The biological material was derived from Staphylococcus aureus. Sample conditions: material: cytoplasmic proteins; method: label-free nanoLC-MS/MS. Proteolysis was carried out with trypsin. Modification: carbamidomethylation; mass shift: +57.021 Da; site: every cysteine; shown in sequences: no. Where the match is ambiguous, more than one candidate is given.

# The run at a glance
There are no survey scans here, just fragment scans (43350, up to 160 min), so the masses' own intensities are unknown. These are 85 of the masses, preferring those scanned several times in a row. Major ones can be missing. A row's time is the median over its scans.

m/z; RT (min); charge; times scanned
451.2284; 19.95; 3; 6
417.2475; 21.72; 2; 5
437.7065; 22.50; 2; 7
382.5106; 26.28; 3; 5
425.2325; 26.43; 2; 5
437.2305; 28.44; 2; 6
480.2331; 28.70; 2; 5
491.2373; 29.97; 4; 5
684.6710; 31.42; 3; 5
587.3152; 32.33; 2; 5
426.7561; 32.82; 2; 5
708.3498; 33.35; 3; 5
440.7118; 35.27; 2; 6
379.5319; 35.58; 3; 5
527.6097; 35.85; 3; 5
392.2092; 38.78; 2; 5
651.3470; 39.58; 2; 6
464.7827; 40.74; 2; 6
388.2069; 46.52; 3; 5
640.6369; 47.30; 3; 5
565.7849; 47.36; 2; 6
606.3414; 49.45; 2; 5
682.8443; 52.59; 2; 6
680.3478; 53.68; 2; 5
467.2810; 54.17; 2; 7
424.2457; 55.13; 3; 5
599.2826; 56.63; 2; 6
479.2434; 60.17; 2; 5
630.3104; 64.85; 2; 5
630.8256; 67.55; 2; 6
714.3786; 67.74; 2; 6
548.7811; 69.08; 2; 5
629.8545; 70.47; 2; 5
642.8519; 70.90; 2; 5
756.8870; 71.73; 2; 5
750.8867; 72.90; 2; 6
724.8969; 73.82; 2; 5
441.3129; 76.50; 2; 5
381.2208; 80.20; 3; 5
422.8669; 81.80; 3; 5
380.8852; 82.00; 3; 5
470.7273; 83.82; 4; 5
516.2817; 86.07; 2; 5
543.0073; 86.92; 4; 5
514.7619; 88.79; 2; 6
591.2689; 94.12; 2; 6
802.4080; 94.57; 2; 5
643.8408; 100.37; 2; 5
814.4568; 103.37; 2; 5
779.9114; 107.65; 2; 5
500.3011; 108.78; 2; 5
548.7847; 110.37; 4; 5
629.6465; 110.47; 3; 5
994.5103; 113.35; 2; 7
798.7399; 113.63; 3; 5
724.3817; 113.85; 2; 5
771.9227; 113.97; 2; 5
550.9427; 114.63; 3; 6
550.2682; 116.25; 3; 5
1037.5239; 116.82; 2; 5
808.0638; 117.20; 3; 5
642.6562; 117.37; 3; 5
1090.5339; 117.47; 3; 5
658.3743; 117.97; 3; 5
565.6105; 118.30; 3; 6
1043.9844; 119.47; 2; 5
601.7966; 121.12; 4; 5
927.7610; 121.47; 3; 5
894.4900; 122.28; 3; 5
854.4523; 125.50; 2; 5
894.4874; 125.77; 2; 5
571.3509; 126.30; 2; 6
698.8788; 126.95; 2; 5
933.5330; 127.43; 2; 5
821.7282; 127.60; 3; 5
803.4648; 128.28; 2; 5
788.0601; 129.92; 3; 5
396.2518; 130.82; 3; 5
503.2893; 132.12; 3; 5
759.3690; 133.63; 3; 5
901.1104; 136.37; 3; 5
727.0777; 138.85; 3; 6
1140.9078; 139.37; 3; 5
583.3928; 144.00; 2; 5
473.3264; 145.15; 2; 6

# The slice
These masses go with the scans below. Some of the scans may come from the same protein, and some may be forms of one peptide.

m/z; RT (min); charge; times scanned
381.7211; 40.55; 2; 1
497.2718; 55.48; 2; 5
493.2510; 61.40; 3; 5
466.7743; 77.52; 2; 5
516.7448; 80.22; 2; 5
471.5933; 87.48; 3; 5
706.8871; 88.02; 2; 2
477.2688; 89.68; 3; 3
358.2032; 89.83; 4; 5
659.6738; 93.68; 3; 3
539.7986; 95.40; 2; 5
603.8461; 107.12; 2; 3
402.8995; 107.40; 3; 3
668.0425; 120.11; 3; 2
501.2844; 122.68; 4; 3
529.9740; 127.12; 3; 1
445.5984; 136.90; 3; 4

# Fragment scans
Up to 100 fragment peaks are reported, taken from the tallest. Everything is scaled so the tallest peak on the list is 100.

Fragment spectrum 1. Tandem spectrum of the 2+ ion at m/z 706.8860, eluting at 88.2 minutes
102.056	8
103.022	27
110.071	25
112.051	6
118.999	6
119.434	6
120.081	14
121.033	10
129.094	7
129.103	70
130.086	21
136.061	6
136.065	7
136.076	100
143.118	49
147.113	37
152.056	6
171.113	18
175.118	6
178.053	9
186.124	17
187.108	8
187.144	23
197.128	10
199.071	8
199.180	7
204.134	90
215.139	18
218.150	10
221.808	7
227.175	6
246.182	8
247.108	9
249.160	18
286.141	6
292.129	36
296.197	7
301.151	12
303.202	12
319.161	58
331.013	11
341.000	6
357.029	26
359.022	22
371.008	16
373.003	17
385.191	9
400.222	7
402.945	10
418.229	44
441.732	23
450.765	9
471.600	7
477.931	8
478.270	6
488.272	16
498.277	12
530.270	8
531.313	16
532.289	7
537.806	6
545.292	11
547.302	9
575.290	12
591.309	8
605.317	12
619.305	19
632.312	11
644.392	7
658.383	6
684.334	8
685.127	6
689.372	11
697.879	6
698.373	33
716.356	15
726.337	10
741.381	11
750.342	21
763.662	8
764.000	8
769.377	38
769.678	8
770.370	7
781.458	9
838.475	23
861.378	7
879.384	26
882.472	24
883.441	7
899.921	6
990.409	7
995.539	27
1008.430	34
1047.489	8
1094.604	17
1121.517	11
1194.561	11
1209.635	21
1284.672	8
Fragment annotation:
* 147.113 = y1
* 204.134 = y2
* 319.161 = y3
* 418.229 = y4
* 531.313 = y5
* 644.392 = y6
* 781.458 = y7
* 838.475 = y8
* 488.272 = y9²⁺
* 545.292 = y10²⁺
* 575.290 = b5
* 632.312 = b6
* 769.377 = b7
* 385.191 = b7²⁺
* 882.472 = b8
* 441.732 = b8²⁺
* 995.539 = b9
* 498.277 = b9²⁺
* 1094.604 = b10
* 1209.635 = b11
* 605.317 = b11²⁺
* 129.103 = y1-H2O
* 130.086 = y1-NH3
* 186.124 = y2-H2O
* 187.108 = y2-NH3
* 301.151 = y3-H2O
* 400.222 = y4-H2O
* 197.128 = a2
* 296.197 = a3
* 547.302 = a5
* 741.381 = a7
* 697.879 = prec-H2O²⁺
* 698.373 = prec-NH3²⁺
* 110.071 = imm. H
Suggested sequence: (pyro)-QLVNHGHILVDGK, high
Protein: Small ribosomal subunit protein uS4 (rpsD, P66562)

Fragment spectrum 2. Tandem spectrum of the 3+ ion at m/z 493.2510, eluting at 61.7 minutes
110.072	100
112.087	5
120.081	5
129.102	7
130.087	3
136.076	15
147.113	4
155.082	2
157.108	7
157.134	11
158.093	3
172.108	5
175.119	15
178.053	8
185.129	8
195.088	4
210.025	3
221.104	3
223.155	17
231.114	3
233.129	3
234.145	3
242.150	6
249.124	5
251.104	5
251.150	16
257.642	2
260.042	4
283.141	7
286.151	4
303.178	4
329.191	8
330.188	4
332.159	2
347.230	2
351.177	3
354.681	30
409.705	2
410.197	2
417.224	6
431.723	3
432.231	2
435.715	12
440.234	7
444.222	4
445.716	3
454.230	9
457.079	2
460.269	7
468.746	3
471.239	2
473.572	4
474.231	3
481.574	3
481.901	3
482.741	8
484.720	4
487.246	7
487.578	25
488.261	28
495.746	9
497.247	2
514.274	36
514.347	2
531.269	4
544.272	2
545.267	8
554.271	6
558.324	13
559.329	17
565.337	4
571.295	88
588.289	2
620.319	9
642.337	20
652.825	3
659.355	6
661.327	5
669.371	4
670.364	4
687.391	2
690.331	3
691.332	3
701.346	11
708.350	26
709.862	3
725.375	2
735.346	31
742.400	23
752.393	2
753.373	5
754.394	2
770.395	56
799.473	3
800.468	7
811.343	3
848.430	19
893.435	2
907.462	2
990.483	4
Fragment annotation:
* 175.119 = y1
* 303.178 = y2
* 514.274 = y4
* 257.642 = y4²⁺
* 571.295 = y5
* 286.151 = y5²⁺
* 708.350 = y6
* 354.681 = y6²⁺
* 893.435 = y8
* 990.483 = y9
* 495.746 = y9²⁺
* 661.327 = y12²⁺
* 417.224 = b3
* 488.261 = b4
* 642.337 = b6
* 770.395 = b7
* 454.230 = b8²⁺
* 482.741 = b9²⁺
* 531.269 = b10²⁺
* 588.289 = b11²⁺
* 157.108 = y1-H2O
* 158.093 = y1-NH3
* 497.247 = y4-NH3
* 249.124 = y4-NH3²⁺
* 554.271 = y5-NH3
* 691.332 = y6-NH3
* 410.197 = y7-NH3²⁺
* 471.239 = b4-NH3
* 753.373 = b7-NH3
* 445.716 = b8-NH3²⁺
* 474.231 = b9-NH3²⁺
* 460.269 = a4
* 742.400 = a7
* 487.246 = prec-H2O³⁺
* 487.578 = prec-NH3³⁺
* 155.082 = internal PG
* 195.088 = internal HG
* 283.141 = internal PGQ
* 332.159 = internal PYA
* 110.072 = imm. H
* 112.087 = imm. R-NH3
* 136.076 = imm. Y
Suggested sequence: RPYAPGQHGPNQR, high
Protein: Small ribosomal subunit protein uS4 (rpsD, P66562)

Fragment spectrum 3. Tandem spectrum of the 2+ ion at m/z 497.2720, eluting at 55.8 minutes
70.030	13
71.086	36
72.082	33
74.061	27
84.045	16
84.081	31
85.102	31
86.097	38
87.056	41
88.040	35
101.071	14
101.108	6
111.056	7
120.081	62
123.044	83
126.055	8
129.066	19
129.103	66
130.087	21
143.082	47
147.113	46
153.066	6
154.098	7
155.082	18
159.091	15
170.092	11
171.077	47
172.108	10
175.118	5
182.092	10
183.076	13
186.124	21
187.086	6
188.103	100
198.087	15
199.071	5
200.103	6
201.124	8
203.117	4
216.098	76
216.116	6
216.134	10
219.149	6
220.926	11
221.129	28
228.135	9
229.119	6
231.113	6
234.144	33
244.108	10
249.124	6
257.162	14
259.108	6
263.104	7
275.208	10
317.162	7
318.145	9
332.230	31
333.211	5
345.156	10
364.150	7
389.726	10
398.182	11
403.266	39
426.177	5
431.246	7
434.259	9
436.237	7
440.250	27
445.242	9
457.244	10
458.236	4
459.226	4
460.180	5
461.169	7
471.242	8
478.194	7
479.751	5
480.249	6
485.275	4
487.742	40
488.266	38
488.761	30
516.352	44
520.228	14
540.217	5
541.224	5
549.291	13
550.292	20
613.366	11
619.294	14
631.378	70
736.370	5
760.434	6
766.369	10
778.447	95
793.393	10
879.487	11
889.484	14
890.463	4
Fragment annotation:
* 147.113 = y1
* 275.208 = y2
* 332.230 = y3
* 403.266 = y4
* 516.352 = y5
* 631.378 = y6
* 778.447 = y7
* 389.726 = y7²⁺
* 879.487 = y8
* 440.250 = y8²⁺
* 216.098 = b2
* 478.194 = b4
* 129.103 = y1-H2O
* 130.087 = y1-NH3
* 613.366 = y6-H2O
* 760.434 = y7-H2O
* 431.246 = y8-H2O²⁺
* 198.087 = b2-H2O
* 199.071 = b2-NH3
* 345.156 = b3-H2O
* 460.180 = b4-H2O
* 461.169 = b4-NH3
* 87.056 = a1
* 188.103 = a2
* 488.266 = prec-H2O²⁺
* 488.761 = prec-NH3²⁺
* 101.071 = internal AG-CO
* 129.066 = internal AG
* 186.124 = internal GK
* 201.124 = internal DI-CO
* 221.129 = internal TF-CO
* 229.119 = internal DI
* 231.113 = internal TF-H2O
* 249.124 = internal TF
* 257.162 = internal AGK
* 263.104 = internal FD
* 364.150 = internal TFD
* 74.061 = imm. T
* 84.081 = imm. K-NH3
* 86.097 = imm. L/I
* 88.040 = imm. D
* 101.108 = imm. K
* 120.081 = imm. F
Suggested sequence: NTFDIAGKK, high
Protein: Small ribosomal subunit protein uS4 (rpsD, P66562)

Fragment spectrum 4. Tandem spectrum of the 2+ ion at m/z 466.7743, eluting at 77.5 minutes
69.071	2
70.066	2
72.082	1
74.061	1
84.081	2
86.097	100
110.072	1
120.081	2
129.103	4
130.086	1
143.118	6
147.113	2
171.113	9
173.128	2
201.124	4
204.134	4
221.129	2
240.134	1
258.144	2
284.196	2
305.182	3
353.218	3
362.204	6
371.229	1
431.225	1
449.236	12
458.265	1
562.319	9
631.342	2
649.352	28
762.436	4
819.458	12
Fragment annotation:
* 147.113 = y1
* 204.134 = y2
* 305.182 = y3
* 362.204 = y4
* 449.236 = y5
* 562.319 = y6
* 649.352 = y7
* 762.436 = y8
* 819.458 = y9
* 171.113 = b2
* 284.196 = b3
* 371.229 = b4
* 129.103 = y1-H2O
* 130.086 = y1-NH3
* 431.225 = y5-H2O
* 631.342 = y7-H2O
* 353.218 = b4-H2O
* 143.118 = a2
* 458.265 = prec-NH3²⁺
* 173.128 = internal IS-CO
* 201.124 = internal IS
* 240.134 = internal GIS-H2O
* 258.144 = internal GIS
* 74.061 = imm. T
* 84.081 = imm. K-NH3
* 86.097 = imm. L/I
Suggested sequence: LGISLSGTGK, high
Protein: Small ribosomal subunit protein uS4 (rpsD, P66562)

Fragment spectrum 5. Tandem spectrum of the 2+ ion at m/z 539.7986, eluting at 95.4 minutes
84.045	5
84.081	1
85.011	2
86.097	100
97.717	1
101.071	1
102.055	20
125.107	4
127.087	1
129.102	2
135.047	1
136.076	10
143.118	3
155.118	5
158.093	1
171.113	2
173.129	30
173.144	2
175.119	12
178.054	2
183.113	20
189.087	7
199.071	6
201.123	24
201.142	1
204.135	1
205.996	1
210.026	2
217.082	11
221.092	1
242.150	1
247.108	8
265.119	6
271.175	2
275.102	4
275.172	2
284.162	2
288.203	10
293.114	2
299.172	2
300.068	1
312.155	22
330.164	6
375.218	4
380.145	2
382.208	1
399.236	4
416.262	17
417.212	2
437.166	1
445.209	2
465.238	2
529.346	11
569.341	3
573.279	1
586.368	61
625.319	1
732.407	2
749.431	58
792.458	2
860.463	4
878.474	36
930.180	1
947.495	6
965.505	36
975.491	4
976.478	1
Fragment annotation:
* 175.119 = y1
* 288.203 = y2
* 416.262 = y3
* 529.346 = y4
* 586.368 = y5
* 749.431 = y6
* 375.218 = y6²⁺
* 878.474 = y7
* 965.505 = y8
* 201.123 = b2
* 330.164 = b3
* 158.093 = y1-NH3
* 271.175 = y2-NH3
* 399.236 = y3-NH3
* 569.341 = y5-NH3
* 732.407 = y6-NH3
* 860.463 = y7-H2O
* 947.495 = y8-H2O
* 183.113 = b2-H2O
* 312.155 = b3-H2O
* 173.129 = a2
* 143.118 = internal GL-CO
* 171.113 = internal GL
* 189.087 = internal SE-CO
* 199.071 = internal SE-H2O
* 217.082 = internal SE
* 221.092 = internal YG
* 242.150 = internal LQ
* 265.119 = internal EY-CO
* 275.102 = internal EY-H2O
* 293.114 = internal EY
* 299.172 = internal GLQ
* 380.145 = internal SEY
* 437.166 = internal SEYG
* 84.045 = imm. E-H2O
* 86.097 = imm. L/I
* 101.071 = imm. Q
* 102.055 = imm. E
* 136.076 = imm. Y
Suggested sequence: LSEYGLQLR, high
Protein: Small ribosomal subunit protein uS4 (rpsD, P66562)

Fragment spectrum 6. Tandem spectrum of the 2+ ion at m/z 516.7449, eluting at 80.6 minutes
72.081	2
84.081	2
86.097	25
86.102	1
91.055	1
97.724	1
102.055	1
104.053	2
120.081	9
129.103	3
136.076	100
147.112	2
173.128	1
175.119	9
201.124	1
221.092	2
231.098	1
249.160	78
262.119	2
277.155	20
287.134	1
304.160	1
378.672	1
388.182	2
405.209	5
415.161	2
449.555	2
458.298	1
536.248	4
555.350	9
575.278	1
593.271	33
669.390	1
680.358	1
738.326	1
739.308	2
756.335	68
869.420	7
Fragment annotation:
* 175.119 = y1
* 304.160 = y2
* 405.209 = y3
* 536.248 = y4
* 593.271 = y5
* 756.335 = y6
* 378.672 = y6²⁺
* 869.420 = y7
* 277.155 = b2
* 287.134 = y2-NH3
* 388.182 = y3-NH3
* 738.326 = y6-H2O
* 739.308 = y6-NH3
* 249.160 = a2
* 221.092 = internal YG
* 231.098 = internal TE
* 86.097 = imm. L/I
* 102.055 = imm. E
* 104.053 = imm. M
* 136.076 = imm. Y
Suggested sequence: YLYGMTER, high
Protein: Small ribosomal subunit protein uS4 (rpsD, P66562)

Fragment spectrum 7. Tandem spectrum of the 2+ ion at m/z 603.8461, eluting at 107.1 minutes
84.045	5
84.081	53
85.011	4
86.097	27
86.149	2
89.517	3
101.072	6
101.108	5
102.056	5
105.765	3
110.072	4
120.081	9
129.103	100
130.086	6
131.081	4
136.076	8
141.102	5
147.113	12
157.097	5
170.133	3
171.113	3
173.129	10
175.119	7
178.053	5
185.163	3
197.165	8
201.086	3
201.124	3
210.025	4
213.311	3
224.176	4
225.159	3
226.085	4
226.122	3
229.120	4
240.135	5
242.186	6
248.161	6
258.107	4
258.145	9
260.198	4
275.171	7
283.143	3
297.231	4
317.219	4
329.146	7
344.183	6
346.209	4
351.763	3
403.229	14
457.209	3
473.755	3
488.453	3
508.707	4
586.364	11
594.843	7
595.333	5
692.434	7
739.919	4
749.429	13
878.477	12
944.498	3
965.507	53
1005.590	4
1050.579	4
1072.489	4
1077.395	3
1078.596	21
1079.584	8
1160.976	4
Compared with scan 5, the neutral mass is about 128.10 Da heavier. The peaks in common include scan 5's y1, y5, y6, y7 and y8.
Fragment annotation:
* 175.119 = y1
* 586.364 = y5
* 749.429 = y6
* 878.477 = y7
* 965.507 = y8
* 1078.596 = y9
* 242.186 = b2
* 224.176 = b2-H2O
* 225.159 = b2-NH3
* 101.108 = a1
* 594.843 = prec-H2O²⁺
* 595.333 = prec-NH3²⁺
* 84.045 = imm. E-H2O
* 84.081 = imm. K-NH3
* 86.097 = imm. L/I
* 101.072 = imm. Q
* 102.056 = imm. E
* 136.076 = imm. Y
Suggested sequence: KLSEYGLQLR, high
Protein: Small ribosomal subunit protein uS4 (rpsD, P66562)

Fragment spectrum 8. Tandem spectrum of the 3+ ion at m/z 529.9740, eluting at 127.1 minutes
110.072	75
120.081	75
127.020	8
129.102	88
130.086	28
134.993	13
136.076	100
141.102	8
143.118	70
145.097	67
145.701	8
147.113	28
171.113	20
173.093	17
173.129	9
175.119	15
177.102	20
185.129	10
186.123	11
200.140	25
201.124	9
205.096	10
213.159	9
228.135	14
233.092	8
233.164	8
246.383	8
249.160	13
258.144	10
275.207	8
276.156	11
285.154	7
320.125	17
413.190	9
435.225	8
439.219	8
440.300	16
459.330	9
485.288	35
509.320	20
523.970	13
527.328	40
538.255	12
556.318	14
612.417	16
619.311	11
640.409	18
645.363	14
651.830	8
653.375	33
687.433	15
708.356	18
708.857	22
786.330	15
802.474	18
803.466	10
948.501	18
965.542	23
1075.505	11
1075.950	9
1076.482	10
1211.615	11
Fragment annotation:
* 147.113 = y1
* 276.156 = y2
* 948.501 = y9
* 440.300 = b4
* 527.328 = b5
* 640.409 = b6
* 129.102 = y1-H2O
* 130.086 = y1-NH3
* 258.144 = y2-H2O
* 509.320 = b5-H2O
* 612.417 = a6
* 523.970 = prec-H2O³⁺
Suggested sequence: RLGISLSGTGKELEK, fairly high
Protein: Small ribosomal subunit protein uS4 (rpsD, P66562)

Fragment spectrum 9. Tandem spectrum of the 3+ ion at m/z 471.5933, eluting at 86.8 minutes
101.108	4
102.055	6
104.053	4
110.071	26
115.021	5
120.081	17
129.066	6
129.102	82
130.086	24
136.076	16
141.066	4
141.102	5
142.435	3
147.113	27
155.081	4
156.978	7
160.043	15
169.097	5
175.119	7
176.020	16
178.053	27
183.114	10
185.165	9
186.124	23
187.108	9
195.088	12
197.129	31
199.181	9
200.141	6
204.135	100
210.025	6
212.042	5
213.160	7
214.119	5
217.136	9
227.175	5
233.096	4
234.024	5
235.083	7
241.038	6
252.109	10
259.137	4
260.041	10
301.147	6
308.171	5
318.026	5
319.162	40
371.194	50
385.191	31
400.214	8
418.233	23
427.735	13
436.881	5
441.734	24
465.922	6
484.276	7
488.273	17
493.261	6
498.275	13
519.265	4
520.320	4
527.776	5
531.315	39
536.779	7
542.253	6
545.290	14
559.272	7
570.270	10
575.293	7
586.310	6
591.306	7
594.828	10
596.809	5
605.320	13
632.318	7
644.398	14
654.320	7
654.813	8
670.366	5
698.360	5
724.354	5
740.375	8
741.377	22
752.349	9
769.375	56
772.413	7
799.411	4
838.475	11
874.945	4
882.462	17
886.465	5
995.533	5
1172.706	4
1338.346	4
The same neutral mass as scan 1, in a different charge state. Shared peaks include scan 1's y2, y3, y4, y5, y6, y8, y9²⁺ and y10²⁺.
Fragment annotation:
* 147.113 = y1
* 204.135 = y2
* 319.162 = y3
* 418.233 = y4
* 531.315 = y5
* 644.398 = y6
* 838.475 = y8
* 488.273 = y9²⁺
* 545.290 = y10²⁺
* 594.828 = y11²⁺
* 575.293 = b5
* 632.318 = b6
* 769.375 = b7
* 385.191 = b7²⁺
* 882.462 = b8
* 441.734 = b8²⁺
* 498.275 = b9²⁺
* 605.320 = b11²⁺
* 129.102 = y1-H2O
* 130.086 = y1-NH3
* 186.124 = y2-H2O
* 187.108 = y2-NH3
* 536.779 = y10-NH3²⁺
* 586.310 = y11-NH3²⁺
* 752.349 = b7-NH3
* 596.809 = b11-NH3²⁺
* 197.129 = a2
* 741.377 = a7
* 465.922 = prec-NH3³⁺
* 185.165 = internal LV-CO
* 195.088 = internal HG
* 199.181 = internal IL-CO
* 213.160 = internal LV
* 214.119 = internal VN
* 227.175 = internal IL
* 252.109 = internal NH
* 308.171 = internal GHI
* 101.108 = imm. K
* 110.071 = imm. H
Suggested sequence: (pyro)-QLVNHGHILVDGK, high
Protein: Small ribosomal subunit protein uS4 (rpsD, P66562)

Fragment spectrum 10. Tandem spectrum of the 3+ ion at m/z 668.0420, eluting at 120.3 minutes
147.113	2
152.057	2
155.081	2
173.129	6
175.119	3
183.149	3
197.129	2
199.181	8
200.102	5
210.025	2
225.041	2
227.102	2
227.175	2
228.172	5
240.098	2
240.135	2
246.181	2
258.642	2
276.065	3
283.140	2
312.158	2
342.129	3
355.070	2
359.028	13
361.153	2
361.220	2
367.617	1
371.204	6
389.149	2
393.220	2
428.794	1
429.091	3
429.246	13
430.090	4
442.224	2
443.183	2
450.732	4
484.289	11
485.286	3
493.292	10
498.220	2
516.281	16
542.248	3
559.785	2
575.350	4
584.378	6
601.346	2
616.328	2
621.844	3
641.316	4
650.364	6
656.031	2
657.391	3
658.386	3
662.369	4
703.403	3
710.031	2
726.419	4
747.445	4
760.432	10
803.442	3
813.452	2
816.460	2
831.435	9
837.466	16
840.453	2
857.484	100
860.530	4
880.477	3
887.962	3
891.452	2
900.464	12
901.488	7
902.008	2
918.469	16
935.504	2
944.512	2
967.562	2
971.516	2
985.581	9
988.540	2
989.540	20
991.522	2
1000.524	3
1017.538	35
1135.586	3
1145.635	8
Fragment annotation:
* 175.119 = y1
* 361.220 = y3
* 575.350 = y5
* 760.432 = y7
* 857.484 = y8
* 429.246 = y8²⁺
* 985.581 = y9
* 493.292 = y9²⁺
* 816.460 = y15²⁺
* 371.204 = b3
* 484.289 = b4
* 831.435 = b7
* 918.469 = b8
* 1017.538 = b9
* 1145.635 = b10
* 621.844 = b11²⁺
* 650.364 = b12²⁺
* 840.453 = y8-NH3
* 967.562 = y9-H2O
* 900.464 = b8-H2O
* 450.732 = b8-H2O²⁺
* 803.442 = a7
* 989.540 = a9
* 662.369 = prec-NH3³⁺
* 155.081 = internal PG
* 228.172 = internal VK
* 283.140 = internal PGQ
Suggested sequence: RVDIPSYSVKPGQTISVR, high
Protein: Small ribosomal subunit protein uS4 (rpsD, P66562)

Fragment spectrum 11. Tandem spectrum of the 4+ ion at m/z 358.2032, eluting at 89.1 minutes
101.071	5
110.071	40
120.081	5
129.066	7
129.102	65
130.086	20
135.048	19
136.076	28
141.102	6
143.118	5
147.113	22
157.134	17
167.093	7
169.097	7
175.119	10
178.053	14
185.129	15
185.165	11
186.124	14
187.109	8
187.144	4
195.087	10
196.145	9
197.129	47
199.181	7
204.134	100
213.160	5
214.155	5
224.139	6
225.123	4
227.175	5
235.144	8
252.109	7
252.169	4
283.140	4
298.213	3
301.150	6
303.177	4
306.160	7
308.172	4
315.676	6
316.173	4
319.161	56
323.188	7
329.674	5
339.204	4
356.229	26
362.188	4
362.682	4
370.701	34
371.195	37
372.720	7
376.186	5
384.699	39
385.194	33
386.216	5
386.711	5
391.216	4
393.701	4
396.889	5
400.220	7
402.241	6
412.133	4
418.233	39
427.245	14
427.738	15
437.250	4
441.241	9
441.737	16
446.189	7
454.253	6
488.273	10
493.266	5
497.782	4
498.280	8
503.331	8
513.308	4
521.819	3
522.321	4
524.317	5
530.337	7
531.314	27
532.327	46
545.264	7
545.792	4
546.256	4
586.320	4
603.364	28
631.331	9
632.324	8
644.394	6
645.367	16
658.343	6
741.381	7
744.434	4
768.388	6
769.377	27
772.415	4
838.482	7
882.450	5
Compared with scan 9, the neutral mass is about 17.03 Da heavier. Recurring here: that scan's y1, y2, y3, y4, y5, y6, y8 and y9²⁺. Shifted by that mass, divided by the ion's charge: scan 9's b7²⁺ to 393.701.
Fragment annotation:
* 147.113 = y1
* 204.134 = y2
* 319.161 = y3
* 418.233 = y4
* 531.314 = y5
* 644.394 = y6
* 838.482 = y8
* 488.273 = y9²⁺
* 396.889 = y11³⁺
* 393.701 = b7²⁺
* 129.102 = y1-H2O
* 130.086 = y1-NH3
* 186.124 = y2-H2O
* 187.109 = y2-NH3
* 301.150 = y3-H2O
* 400.220 = y4-H2O
* 513.308 = y5-H2O
* 586.320 = y11-NH3²⁺
* 224.139 = b2-H2O
* 225.123 = b2-NH3
* 437.250 = b4-H2O
* 631.331 = b6-H2O
* 316.173 = b6-H2O²⁺
* 768.388 = b7-H2O
* 769.377 = b7-NH3
* 384.699 = b7-H2O²⁺
* 385.194 = b7-NH3²⁺
* 882.450 = b8-NH3
* 441.241 = b8-H2O²⁺
* 441.737 = b8-NH3²⁺
* 497.782 = b9-H2O²⁺
* 498.280 = b9-NH3²⁺
* 101.071 = a1
* 214.155 = a2
* 167.093 = internal HG-CO
* 185.165 = internal LV-CO
* 195.087 = internal HG
* 199.181 = internal IL-CO
* 213.160 = internal LV
* 227.175 = internal IL
* 252.109 = internal NH
* 308.172 = internal GHI
* 446.189 = internal NHGH
* 110.071 = imm. H
Suggested sequence: QLVNHGHILVDGK, high
Protein: Small ribosomal subunit protein uS4 (rpsD, P66562)

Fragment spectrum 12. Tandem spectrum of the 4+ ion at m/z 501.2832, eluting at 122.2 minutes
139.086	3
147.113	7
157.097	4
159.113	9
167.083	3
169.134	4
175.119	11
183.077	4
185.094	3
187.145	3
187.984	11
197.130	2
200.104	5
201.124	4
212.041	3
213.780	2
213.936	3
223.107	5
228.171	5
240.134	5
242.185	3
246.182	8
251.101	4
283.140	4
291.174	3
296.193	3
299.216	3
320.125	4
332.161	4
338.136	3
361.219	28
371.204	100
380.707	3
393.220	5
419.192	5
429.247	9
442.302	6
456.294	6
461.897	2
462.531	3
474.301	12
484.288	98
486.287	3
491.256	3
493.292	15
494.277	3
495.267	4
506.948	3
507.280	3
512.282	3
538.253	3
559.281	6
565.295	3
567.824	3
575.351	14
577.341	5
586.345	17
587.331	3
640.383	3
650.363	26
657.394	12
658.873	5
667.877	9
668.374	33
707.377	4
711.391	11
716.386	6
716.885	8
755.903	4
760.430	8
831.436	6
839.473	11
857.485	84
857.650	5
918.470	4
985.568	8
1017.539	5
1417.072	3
Same neutral mass as scan 10, at another charge, but 2 min later. The peaks in common include scan 10's y1, y3, y5, y7, y8, y8²⁺, y9 and y9²⁺.
Fragment annotation:
* 175.119 = y1
* 361.219 = y3
* 474.301 = y4
* 575.351 = y5
* 760.430 = y7
* 857.485 = y8
* 429.247 = y8²⁺
* 985.568 = y9
* 493.292 = y9²⁺
* 586.345 = y11²⁺
* 667.877 = y12²⁺
* 711.391 = y13²⁺
* 506.948 = y14³⁺
* 371.204 = b3
* 484.288 = b4
* 291.174 = b5²⁺
* 668.374 = b6
* 831.436 = b7
* 918.470 = b8
* 1017.539 = b9
* 650.363 = b12²⁺
* 456.294 = y4-H2O
* 839.473 = y8-H2O
* 577.341 = y11-H2O²⁺
* 658.873 = y12-H2O²⁺
* 755.903 = b14-H2O²⁺
* 157.097 = internal PS-CO
* 167.083 = internal PS-H2O
* 185.094 = internal PS
* 201.124 = internal IS
* 223.107 = internal SY-CO
* 228.171 = internal VK
* 251.101 = internal SY
* 283.140 = internal PGQ
* 320.125 = internal SYS-H2O
* 338.136 = internal SYS
* 507.280 = y14³⁺ isotope
Suggested sequence: RVDIPSYSVKPGQTISVR, high
Protein: Small ribosomal subunit protein uS4 (rpsD, P66562)

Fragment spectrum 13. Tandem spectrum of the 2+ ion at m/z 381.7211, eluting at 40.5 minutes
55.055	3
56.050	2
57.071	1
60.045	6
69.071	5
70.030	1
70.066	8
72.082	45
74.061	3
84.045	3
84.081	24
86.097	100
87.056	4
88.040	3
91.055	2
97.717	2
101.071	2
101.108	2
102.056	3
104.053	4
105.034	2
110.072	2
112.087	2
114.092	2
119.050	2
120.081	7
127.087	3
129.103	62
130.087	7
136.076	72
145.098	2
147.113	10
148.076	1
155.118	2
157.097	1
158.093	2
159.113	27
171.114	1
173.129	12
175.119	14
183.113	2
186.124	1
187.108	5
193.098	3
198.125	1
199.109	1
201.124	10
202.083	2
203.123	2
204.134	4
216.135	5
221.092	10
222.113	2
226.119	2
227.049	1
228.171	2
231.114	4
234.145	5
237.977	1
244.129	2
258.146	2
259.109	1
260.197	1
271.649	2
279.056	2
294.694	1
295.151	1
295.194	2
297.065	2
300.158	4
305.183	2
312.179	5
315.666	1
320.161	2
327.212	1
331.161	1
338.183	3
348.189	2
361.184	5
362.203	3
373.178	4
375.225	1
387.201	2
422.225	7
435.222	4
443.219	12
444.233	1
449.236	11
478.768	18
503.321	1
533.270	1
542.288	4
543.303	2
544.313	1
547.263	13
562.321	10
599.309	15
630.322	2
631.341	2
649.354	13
Against scan 4, the neutral mass is about 170.11 Da lighter. The peaks in common include scan 4's y1, y2, y3, y4, y5, y6 and y7. Shifted by that mass: that scan's b4 to 201.124 (b2 here).
Fragment annotation:
* 147.113 = y1
* 204.134 = y2
* 305.183 = y3
* 362.203 = y4
* 449.236 = y5
* 562.321 = y6
* 649.354 = y7
* 201.124 = b2
* 129.103 = y1-H2O
* 130.087 = y1-NH3
* 186.124 = y2-H2O
* 187.108 = y2-NH3
* 544.313 = y6-H2O
* 631.341 = y7-H2O
* 183.113 = b2-H2O
* 173.129 = a2
* 258.146 = internal LSG
* 60.045 = imm. S
* 74.061 = imm. T
* 84.081 = imm. K-NH3
* 86.097 = imm. L/I
* 101.108 = imm. K
Suggested sequence: ISLSGTGK, high
Protein: Small ribosomal subunit protein uS4 (rpsD, P66562)

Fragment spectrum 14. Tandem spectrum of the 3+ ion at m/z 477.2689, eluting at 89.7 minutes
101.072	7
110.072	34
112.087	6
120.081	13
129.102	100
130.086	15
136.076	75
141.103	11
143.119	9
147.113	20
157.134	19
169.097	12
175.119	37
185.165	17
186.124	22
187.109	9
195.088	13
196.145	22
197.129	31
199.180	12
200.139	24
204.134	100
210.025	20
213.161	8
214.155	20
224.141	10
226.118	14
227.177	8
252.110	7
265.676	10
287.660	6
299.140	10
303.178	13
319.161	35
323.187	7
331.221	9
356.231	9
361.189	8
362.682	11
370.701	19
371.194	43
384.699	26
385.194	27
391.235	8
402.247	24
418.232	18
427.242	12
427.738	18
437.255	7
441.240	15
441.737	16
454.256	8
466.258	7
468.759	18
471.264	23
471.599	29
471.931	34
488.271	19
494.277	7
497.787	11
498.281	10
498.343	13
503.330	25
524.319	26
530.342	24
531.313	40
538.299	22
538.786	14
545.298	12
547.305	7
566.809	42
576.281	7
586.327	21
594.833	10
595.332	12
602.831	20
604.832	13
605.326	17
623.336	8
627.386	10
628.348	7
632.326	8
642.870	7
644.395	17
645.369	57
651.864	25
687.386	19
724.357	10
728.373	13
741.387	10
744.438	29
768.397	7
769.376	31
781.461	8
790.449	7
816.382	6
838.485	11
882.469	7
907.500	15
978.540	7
The same neutral mass as scan 11, at another charge. Shared peaks include scan 11's y1, y2, y3, y4, y5, y6, y8 and y9²⁺.
Fragment annotation:
* 147.113 = y1
* 204.134 = y2
* 319.161 = y3
* 418.232 = y4
* 531.313 = y5
* 644.395 = y6
* 781.461 = y7
* 391.235 = y7²⁺
* 838.485 = y8
* 488.271 = y9²⁺
* 545.298 = y10²⁺
* 594.833 = y11²⁺
* 129.102 = y1-H2O
* 130.086 = y1-NH3
* 187.109 = y2-NH3
* 224.141 = b2-H2O
* 437.255 = b4-H2O
* 287.660 = b5-H2O²⁺
* 632.326 = b6-NH3
* 768.397 = b7-H2O
* 769.376 = b7-NH3
* 384.699 = b7-H2O²⁺
* 385.194 = b7-NH3²⁺
* 882.469 = b8-NH3
* 441.240 = b8-H2O²⁺
* 441.737 = b8-NH3²⁺
* 497.787 = b9-H2O²⁺
* 498.281 = b9-NH3²⁺
* 604.832 = b11-H2O²⁺
* 605.326 = b11-NH3²⁺
* 101.072 = a1
* 214.155 = a2
* 471.264 = prec-H2O³⁺
* 471.599 = prec-NH3³⁺
* 110.072 = imm. H
* 471.931 = prec-NH3³⁺ isotope
* 595.332 = y11²⁺ isotope
Suggested sequence: QLVNHGHILVDGK, high
Protein: Small ribosomal subunit protein uS4 (rpsD, P66562)
Probable co-eluting peptide: KGIGPAYVDKVQR (3+), giving y1 175.119, b2 186.124, y2 303.178, b4 356.231, y3 402.247, b6 524.319, y4 530.342, y5 645.369, b7 687.386, y6 744.438, y7 907.500, y8 978.540

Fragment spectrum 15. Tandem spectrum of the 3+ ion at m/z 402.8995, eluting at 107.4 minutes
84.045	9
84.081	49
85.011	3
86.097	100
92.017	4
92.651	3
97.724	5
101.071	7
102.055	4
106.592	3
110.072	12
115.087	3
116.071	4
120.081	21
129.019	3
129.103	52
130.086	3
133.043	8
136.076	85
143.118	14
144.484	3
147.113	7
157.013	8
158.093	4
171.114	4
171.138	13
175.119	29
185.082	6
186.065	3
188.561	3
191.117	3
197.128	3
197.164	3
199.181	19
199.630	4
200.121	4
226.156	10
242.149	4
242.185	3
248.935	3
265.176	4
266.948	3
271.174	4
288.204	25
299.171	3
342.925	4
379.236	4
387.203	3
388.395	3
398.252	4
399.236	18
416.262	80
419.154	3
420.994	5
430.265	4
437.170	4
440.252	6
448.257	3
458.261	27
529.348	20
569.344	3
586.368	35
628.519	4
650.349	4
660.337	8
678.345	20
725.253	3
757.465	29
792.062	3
The same neutral mass as scan 7, at another charge and at about the same time. Shared peaks include that scan's b2, y1 and y5.
Fragment annotation:
* 175.119 = y1
* 288.204 = y2
* 416.262 = y3
* 529.348 = y4
* 265.176 = y4²⁺
* 586.368 = y5
* 242.185 = b2
* 458.261 = b4
* 678.345 = b6
* 158.093 = y1-NH3
* 271.174 = y2-NH3
* 398.252 = y3-H2O
* 399.236 = y3-NH3
* 200.121 = y3-NH3²⁺
* 569.344 = y5-NH3
* 440.252 = b4-H2O
* 660.337 = b6-H2O
* 430.265 = a4
* 650.349 = a6
* 143.118 = internal GL-CO
* 171.114 = internal GL
* 242.149 = internal LQ
* 299.171 = internal GLQ
* 437.170 = internal SEYG
* 84.045 = imm. E-H2O
* 84.081 = imm. K-NH3
* 86.097 = imm. L/I
* 101.071 = imm. Q
* 102.055 = imm. E
* 136.076 = imm. Y
Suggested sequence: KLSEYGLQLR, high
Protein: Small ribosomal subunit protein uS4 (rpsD, P66562)

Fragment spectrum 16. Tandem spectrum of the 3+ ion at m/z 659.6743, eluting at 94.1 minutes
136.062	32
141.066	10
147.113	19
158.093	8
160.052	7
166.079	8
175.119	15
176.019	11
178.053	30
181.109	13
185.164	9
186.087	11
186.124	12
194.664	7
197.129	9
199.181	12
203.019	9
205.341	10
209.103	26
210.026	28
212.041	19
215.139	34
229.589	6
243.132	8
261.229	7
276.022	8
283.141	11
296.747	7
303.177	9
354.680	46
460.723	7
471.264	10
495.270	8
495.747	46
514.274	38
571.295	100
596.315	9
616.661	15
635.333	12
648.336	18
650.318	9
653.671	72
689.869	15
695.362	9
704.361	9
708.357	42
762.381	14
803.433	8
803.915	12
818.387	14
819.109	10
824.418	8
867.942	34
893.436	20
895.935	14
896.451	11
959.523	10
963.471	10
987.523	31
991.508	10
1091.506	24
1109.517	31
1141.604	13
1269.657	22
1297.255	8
Relative to scan 2, the neutral mass is about 499.27 Da heavier. Shared peaks include scan 2's y1, y2, y4, y5, y6, y6²⁺, y8 and y9²⁺. Shifted by that mass: scan 2's b4 to 987.523 (b8 here), b6 to 1141.604 (b10 here), b7 to 1269.657 (b11 here).
Fragment annotation:
* 175.119 = y1
* 303.177 = y2
* 514.274 = y4
* 571.295 = y5
* 708.357 = y6
* 354.680 = y6²⁺
* 893.436 = y8
* 495.747 = y9²⁺
* 867.942 = y15²⁺
* 616.661 = y16³⁺
* 243.132 = b2
* 987.523 = b8
* 1141.604 = b10
* 1269.657 = b11
* 635.333 = b11²⁺
* 158.093 = y1-NH3
* 215.139 = a2
* 653.671 = prec-H2O³⁺
* 186.087 = internal GQ
* 283.141 = internal PGQ
Suggested sequence: ELEKRPYAPGQHGPNQR, high
Protein: Small ribosomal subunit protein uS4 (rpsD, P66562)

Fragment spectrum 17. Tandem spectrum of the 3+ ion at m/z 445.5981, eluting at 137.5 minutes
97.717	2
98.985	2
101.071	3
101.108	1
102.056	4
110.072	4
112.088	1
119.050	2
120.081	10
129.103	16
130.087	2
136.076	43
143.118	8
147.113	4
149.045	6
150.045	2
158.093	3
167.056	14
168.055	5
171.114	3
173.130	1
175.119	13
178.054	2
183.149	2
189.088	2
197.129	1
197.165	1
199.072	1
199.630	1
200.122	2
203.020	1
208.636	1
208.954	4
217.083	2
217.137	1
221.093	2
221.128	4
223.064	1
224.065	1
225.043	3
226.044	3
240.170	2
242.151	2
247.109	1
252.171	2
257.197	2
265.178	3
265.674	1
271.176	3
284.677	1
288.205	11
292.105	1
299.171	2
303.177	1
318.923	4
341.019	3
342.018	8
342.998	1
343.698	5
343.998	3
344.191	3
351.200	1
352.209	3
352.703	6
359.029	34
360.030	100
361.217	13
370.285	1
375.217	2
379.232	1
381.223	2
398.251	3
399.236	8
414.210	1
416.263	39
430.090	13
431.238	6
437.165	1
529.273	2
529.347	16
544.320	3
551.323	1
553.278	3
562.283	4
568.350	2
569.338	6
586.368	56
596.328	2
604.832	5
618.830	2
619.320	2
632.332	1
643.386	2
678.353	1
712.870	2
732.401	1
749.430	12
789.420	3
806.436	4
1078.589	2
Compared with scan 7, this peptide measures about 128.09 Da heavier. Shared peaks include scan 7's y1, y5 and y9. Moved by the same mass: that scan's b2 to 370.285 (b3 here).
Fragment annotation:
* 175.119 = y1
* 288.205 = y2
* 416.263 = y3
* 208.636 = y3²⁺
* 529.347 = y4
* 265.178 = y4²⁺
* 586.368 = y5
* 1078.589 = y9
* 257.197 = b2
* 129.103 = b2²⁺
* 370.285 = b3
* 749.430 = b6
* 375.217 = b6²⁺
* 806.436 = b7
* 158.093 = y1-NH3
* 271.176 = y2-NH3
* 398.251 = y3-H2O
* 399.236 = y3-NH3
* 200.122 = y3-NH3²⁺
* 240.170 = b2-NH3
* 568.350 = b5-H2O
* 569.338 = b5-NH3
* 284.677 = b5-H2O²⁺
* 732.401 = b6-NH3
* 789.420 = b7-NH3
* 101.108 = a1
* 143.118 = internal GL-CO
* 171.114 = internal GL
* 189.088 = internal SE-CO
* 199.072 = internal SE-H2O
* 217.083 = internal SE
* 221.093 = internal YG
* 242.151 = internal LQ
* 299.171 = internal GLQ
* 437.165 = internal SEYG
* 101.071 = imm. Q
* 102.056 = imm. E
* 112.088 = imm. R-NH3
* 136.076 = imm. Y
Suggested sequence: KKLSEYGLQLR, high
Protein: Small ribosomal subunit protein uS4 (rpsD, P66562)

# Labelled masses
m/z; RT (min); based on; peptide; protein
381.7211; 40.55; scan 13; ISLSGTGK; rpsD
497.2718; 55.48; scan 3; NTFDIAGKK; rpsD
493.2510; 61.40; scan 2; RPYAPGQHGPNQR; rpsD
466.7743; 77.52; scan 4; LGISLSGTGK; rpsD
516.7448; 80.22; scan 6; YLYGMTER; rpsD
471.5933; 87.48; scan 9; (pyro)-QLVNHGHILVDGK; rpsD
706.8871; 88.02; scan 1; (pyro)-QLVNHGHILVDGK; rpsD
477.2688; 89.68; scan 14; QLVNHGHILVDGK; rpsD
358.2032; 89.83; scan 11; QLVNHGHILVDGK; rpsD
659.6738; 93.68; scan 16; ELEKRPYAPGQHGPNQR; rpsD
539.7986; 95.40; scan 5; LSEYGLQLR; rpsD
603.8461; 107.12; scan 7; KLSEYGLQLR; rpsD
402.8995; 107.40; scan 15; KLSEYGLQLR; rpsD
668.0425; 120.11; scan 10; RVDIPSYSVKPGQTISVR; rpsD
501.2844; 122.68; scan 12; RVDIPSYSVKPGQTISVR; rpsD
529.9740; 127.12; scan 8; RLGISLSGTGKELEK; rpsD
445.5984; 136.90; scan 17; KKLSEYGLQLR; rpsD

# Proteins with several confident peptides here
- Scans 1, 2, 3, 4, 5, 6, 7, 8, 9, 10, 11, 12, 13, 14, 15, 16 and 17: 12 peptides of Small ribosomal subunit protein uS4 (rpsD, P66562). These scans cover residues 14-52, 59-66, 70-78 and 112-142 of its 200 residues.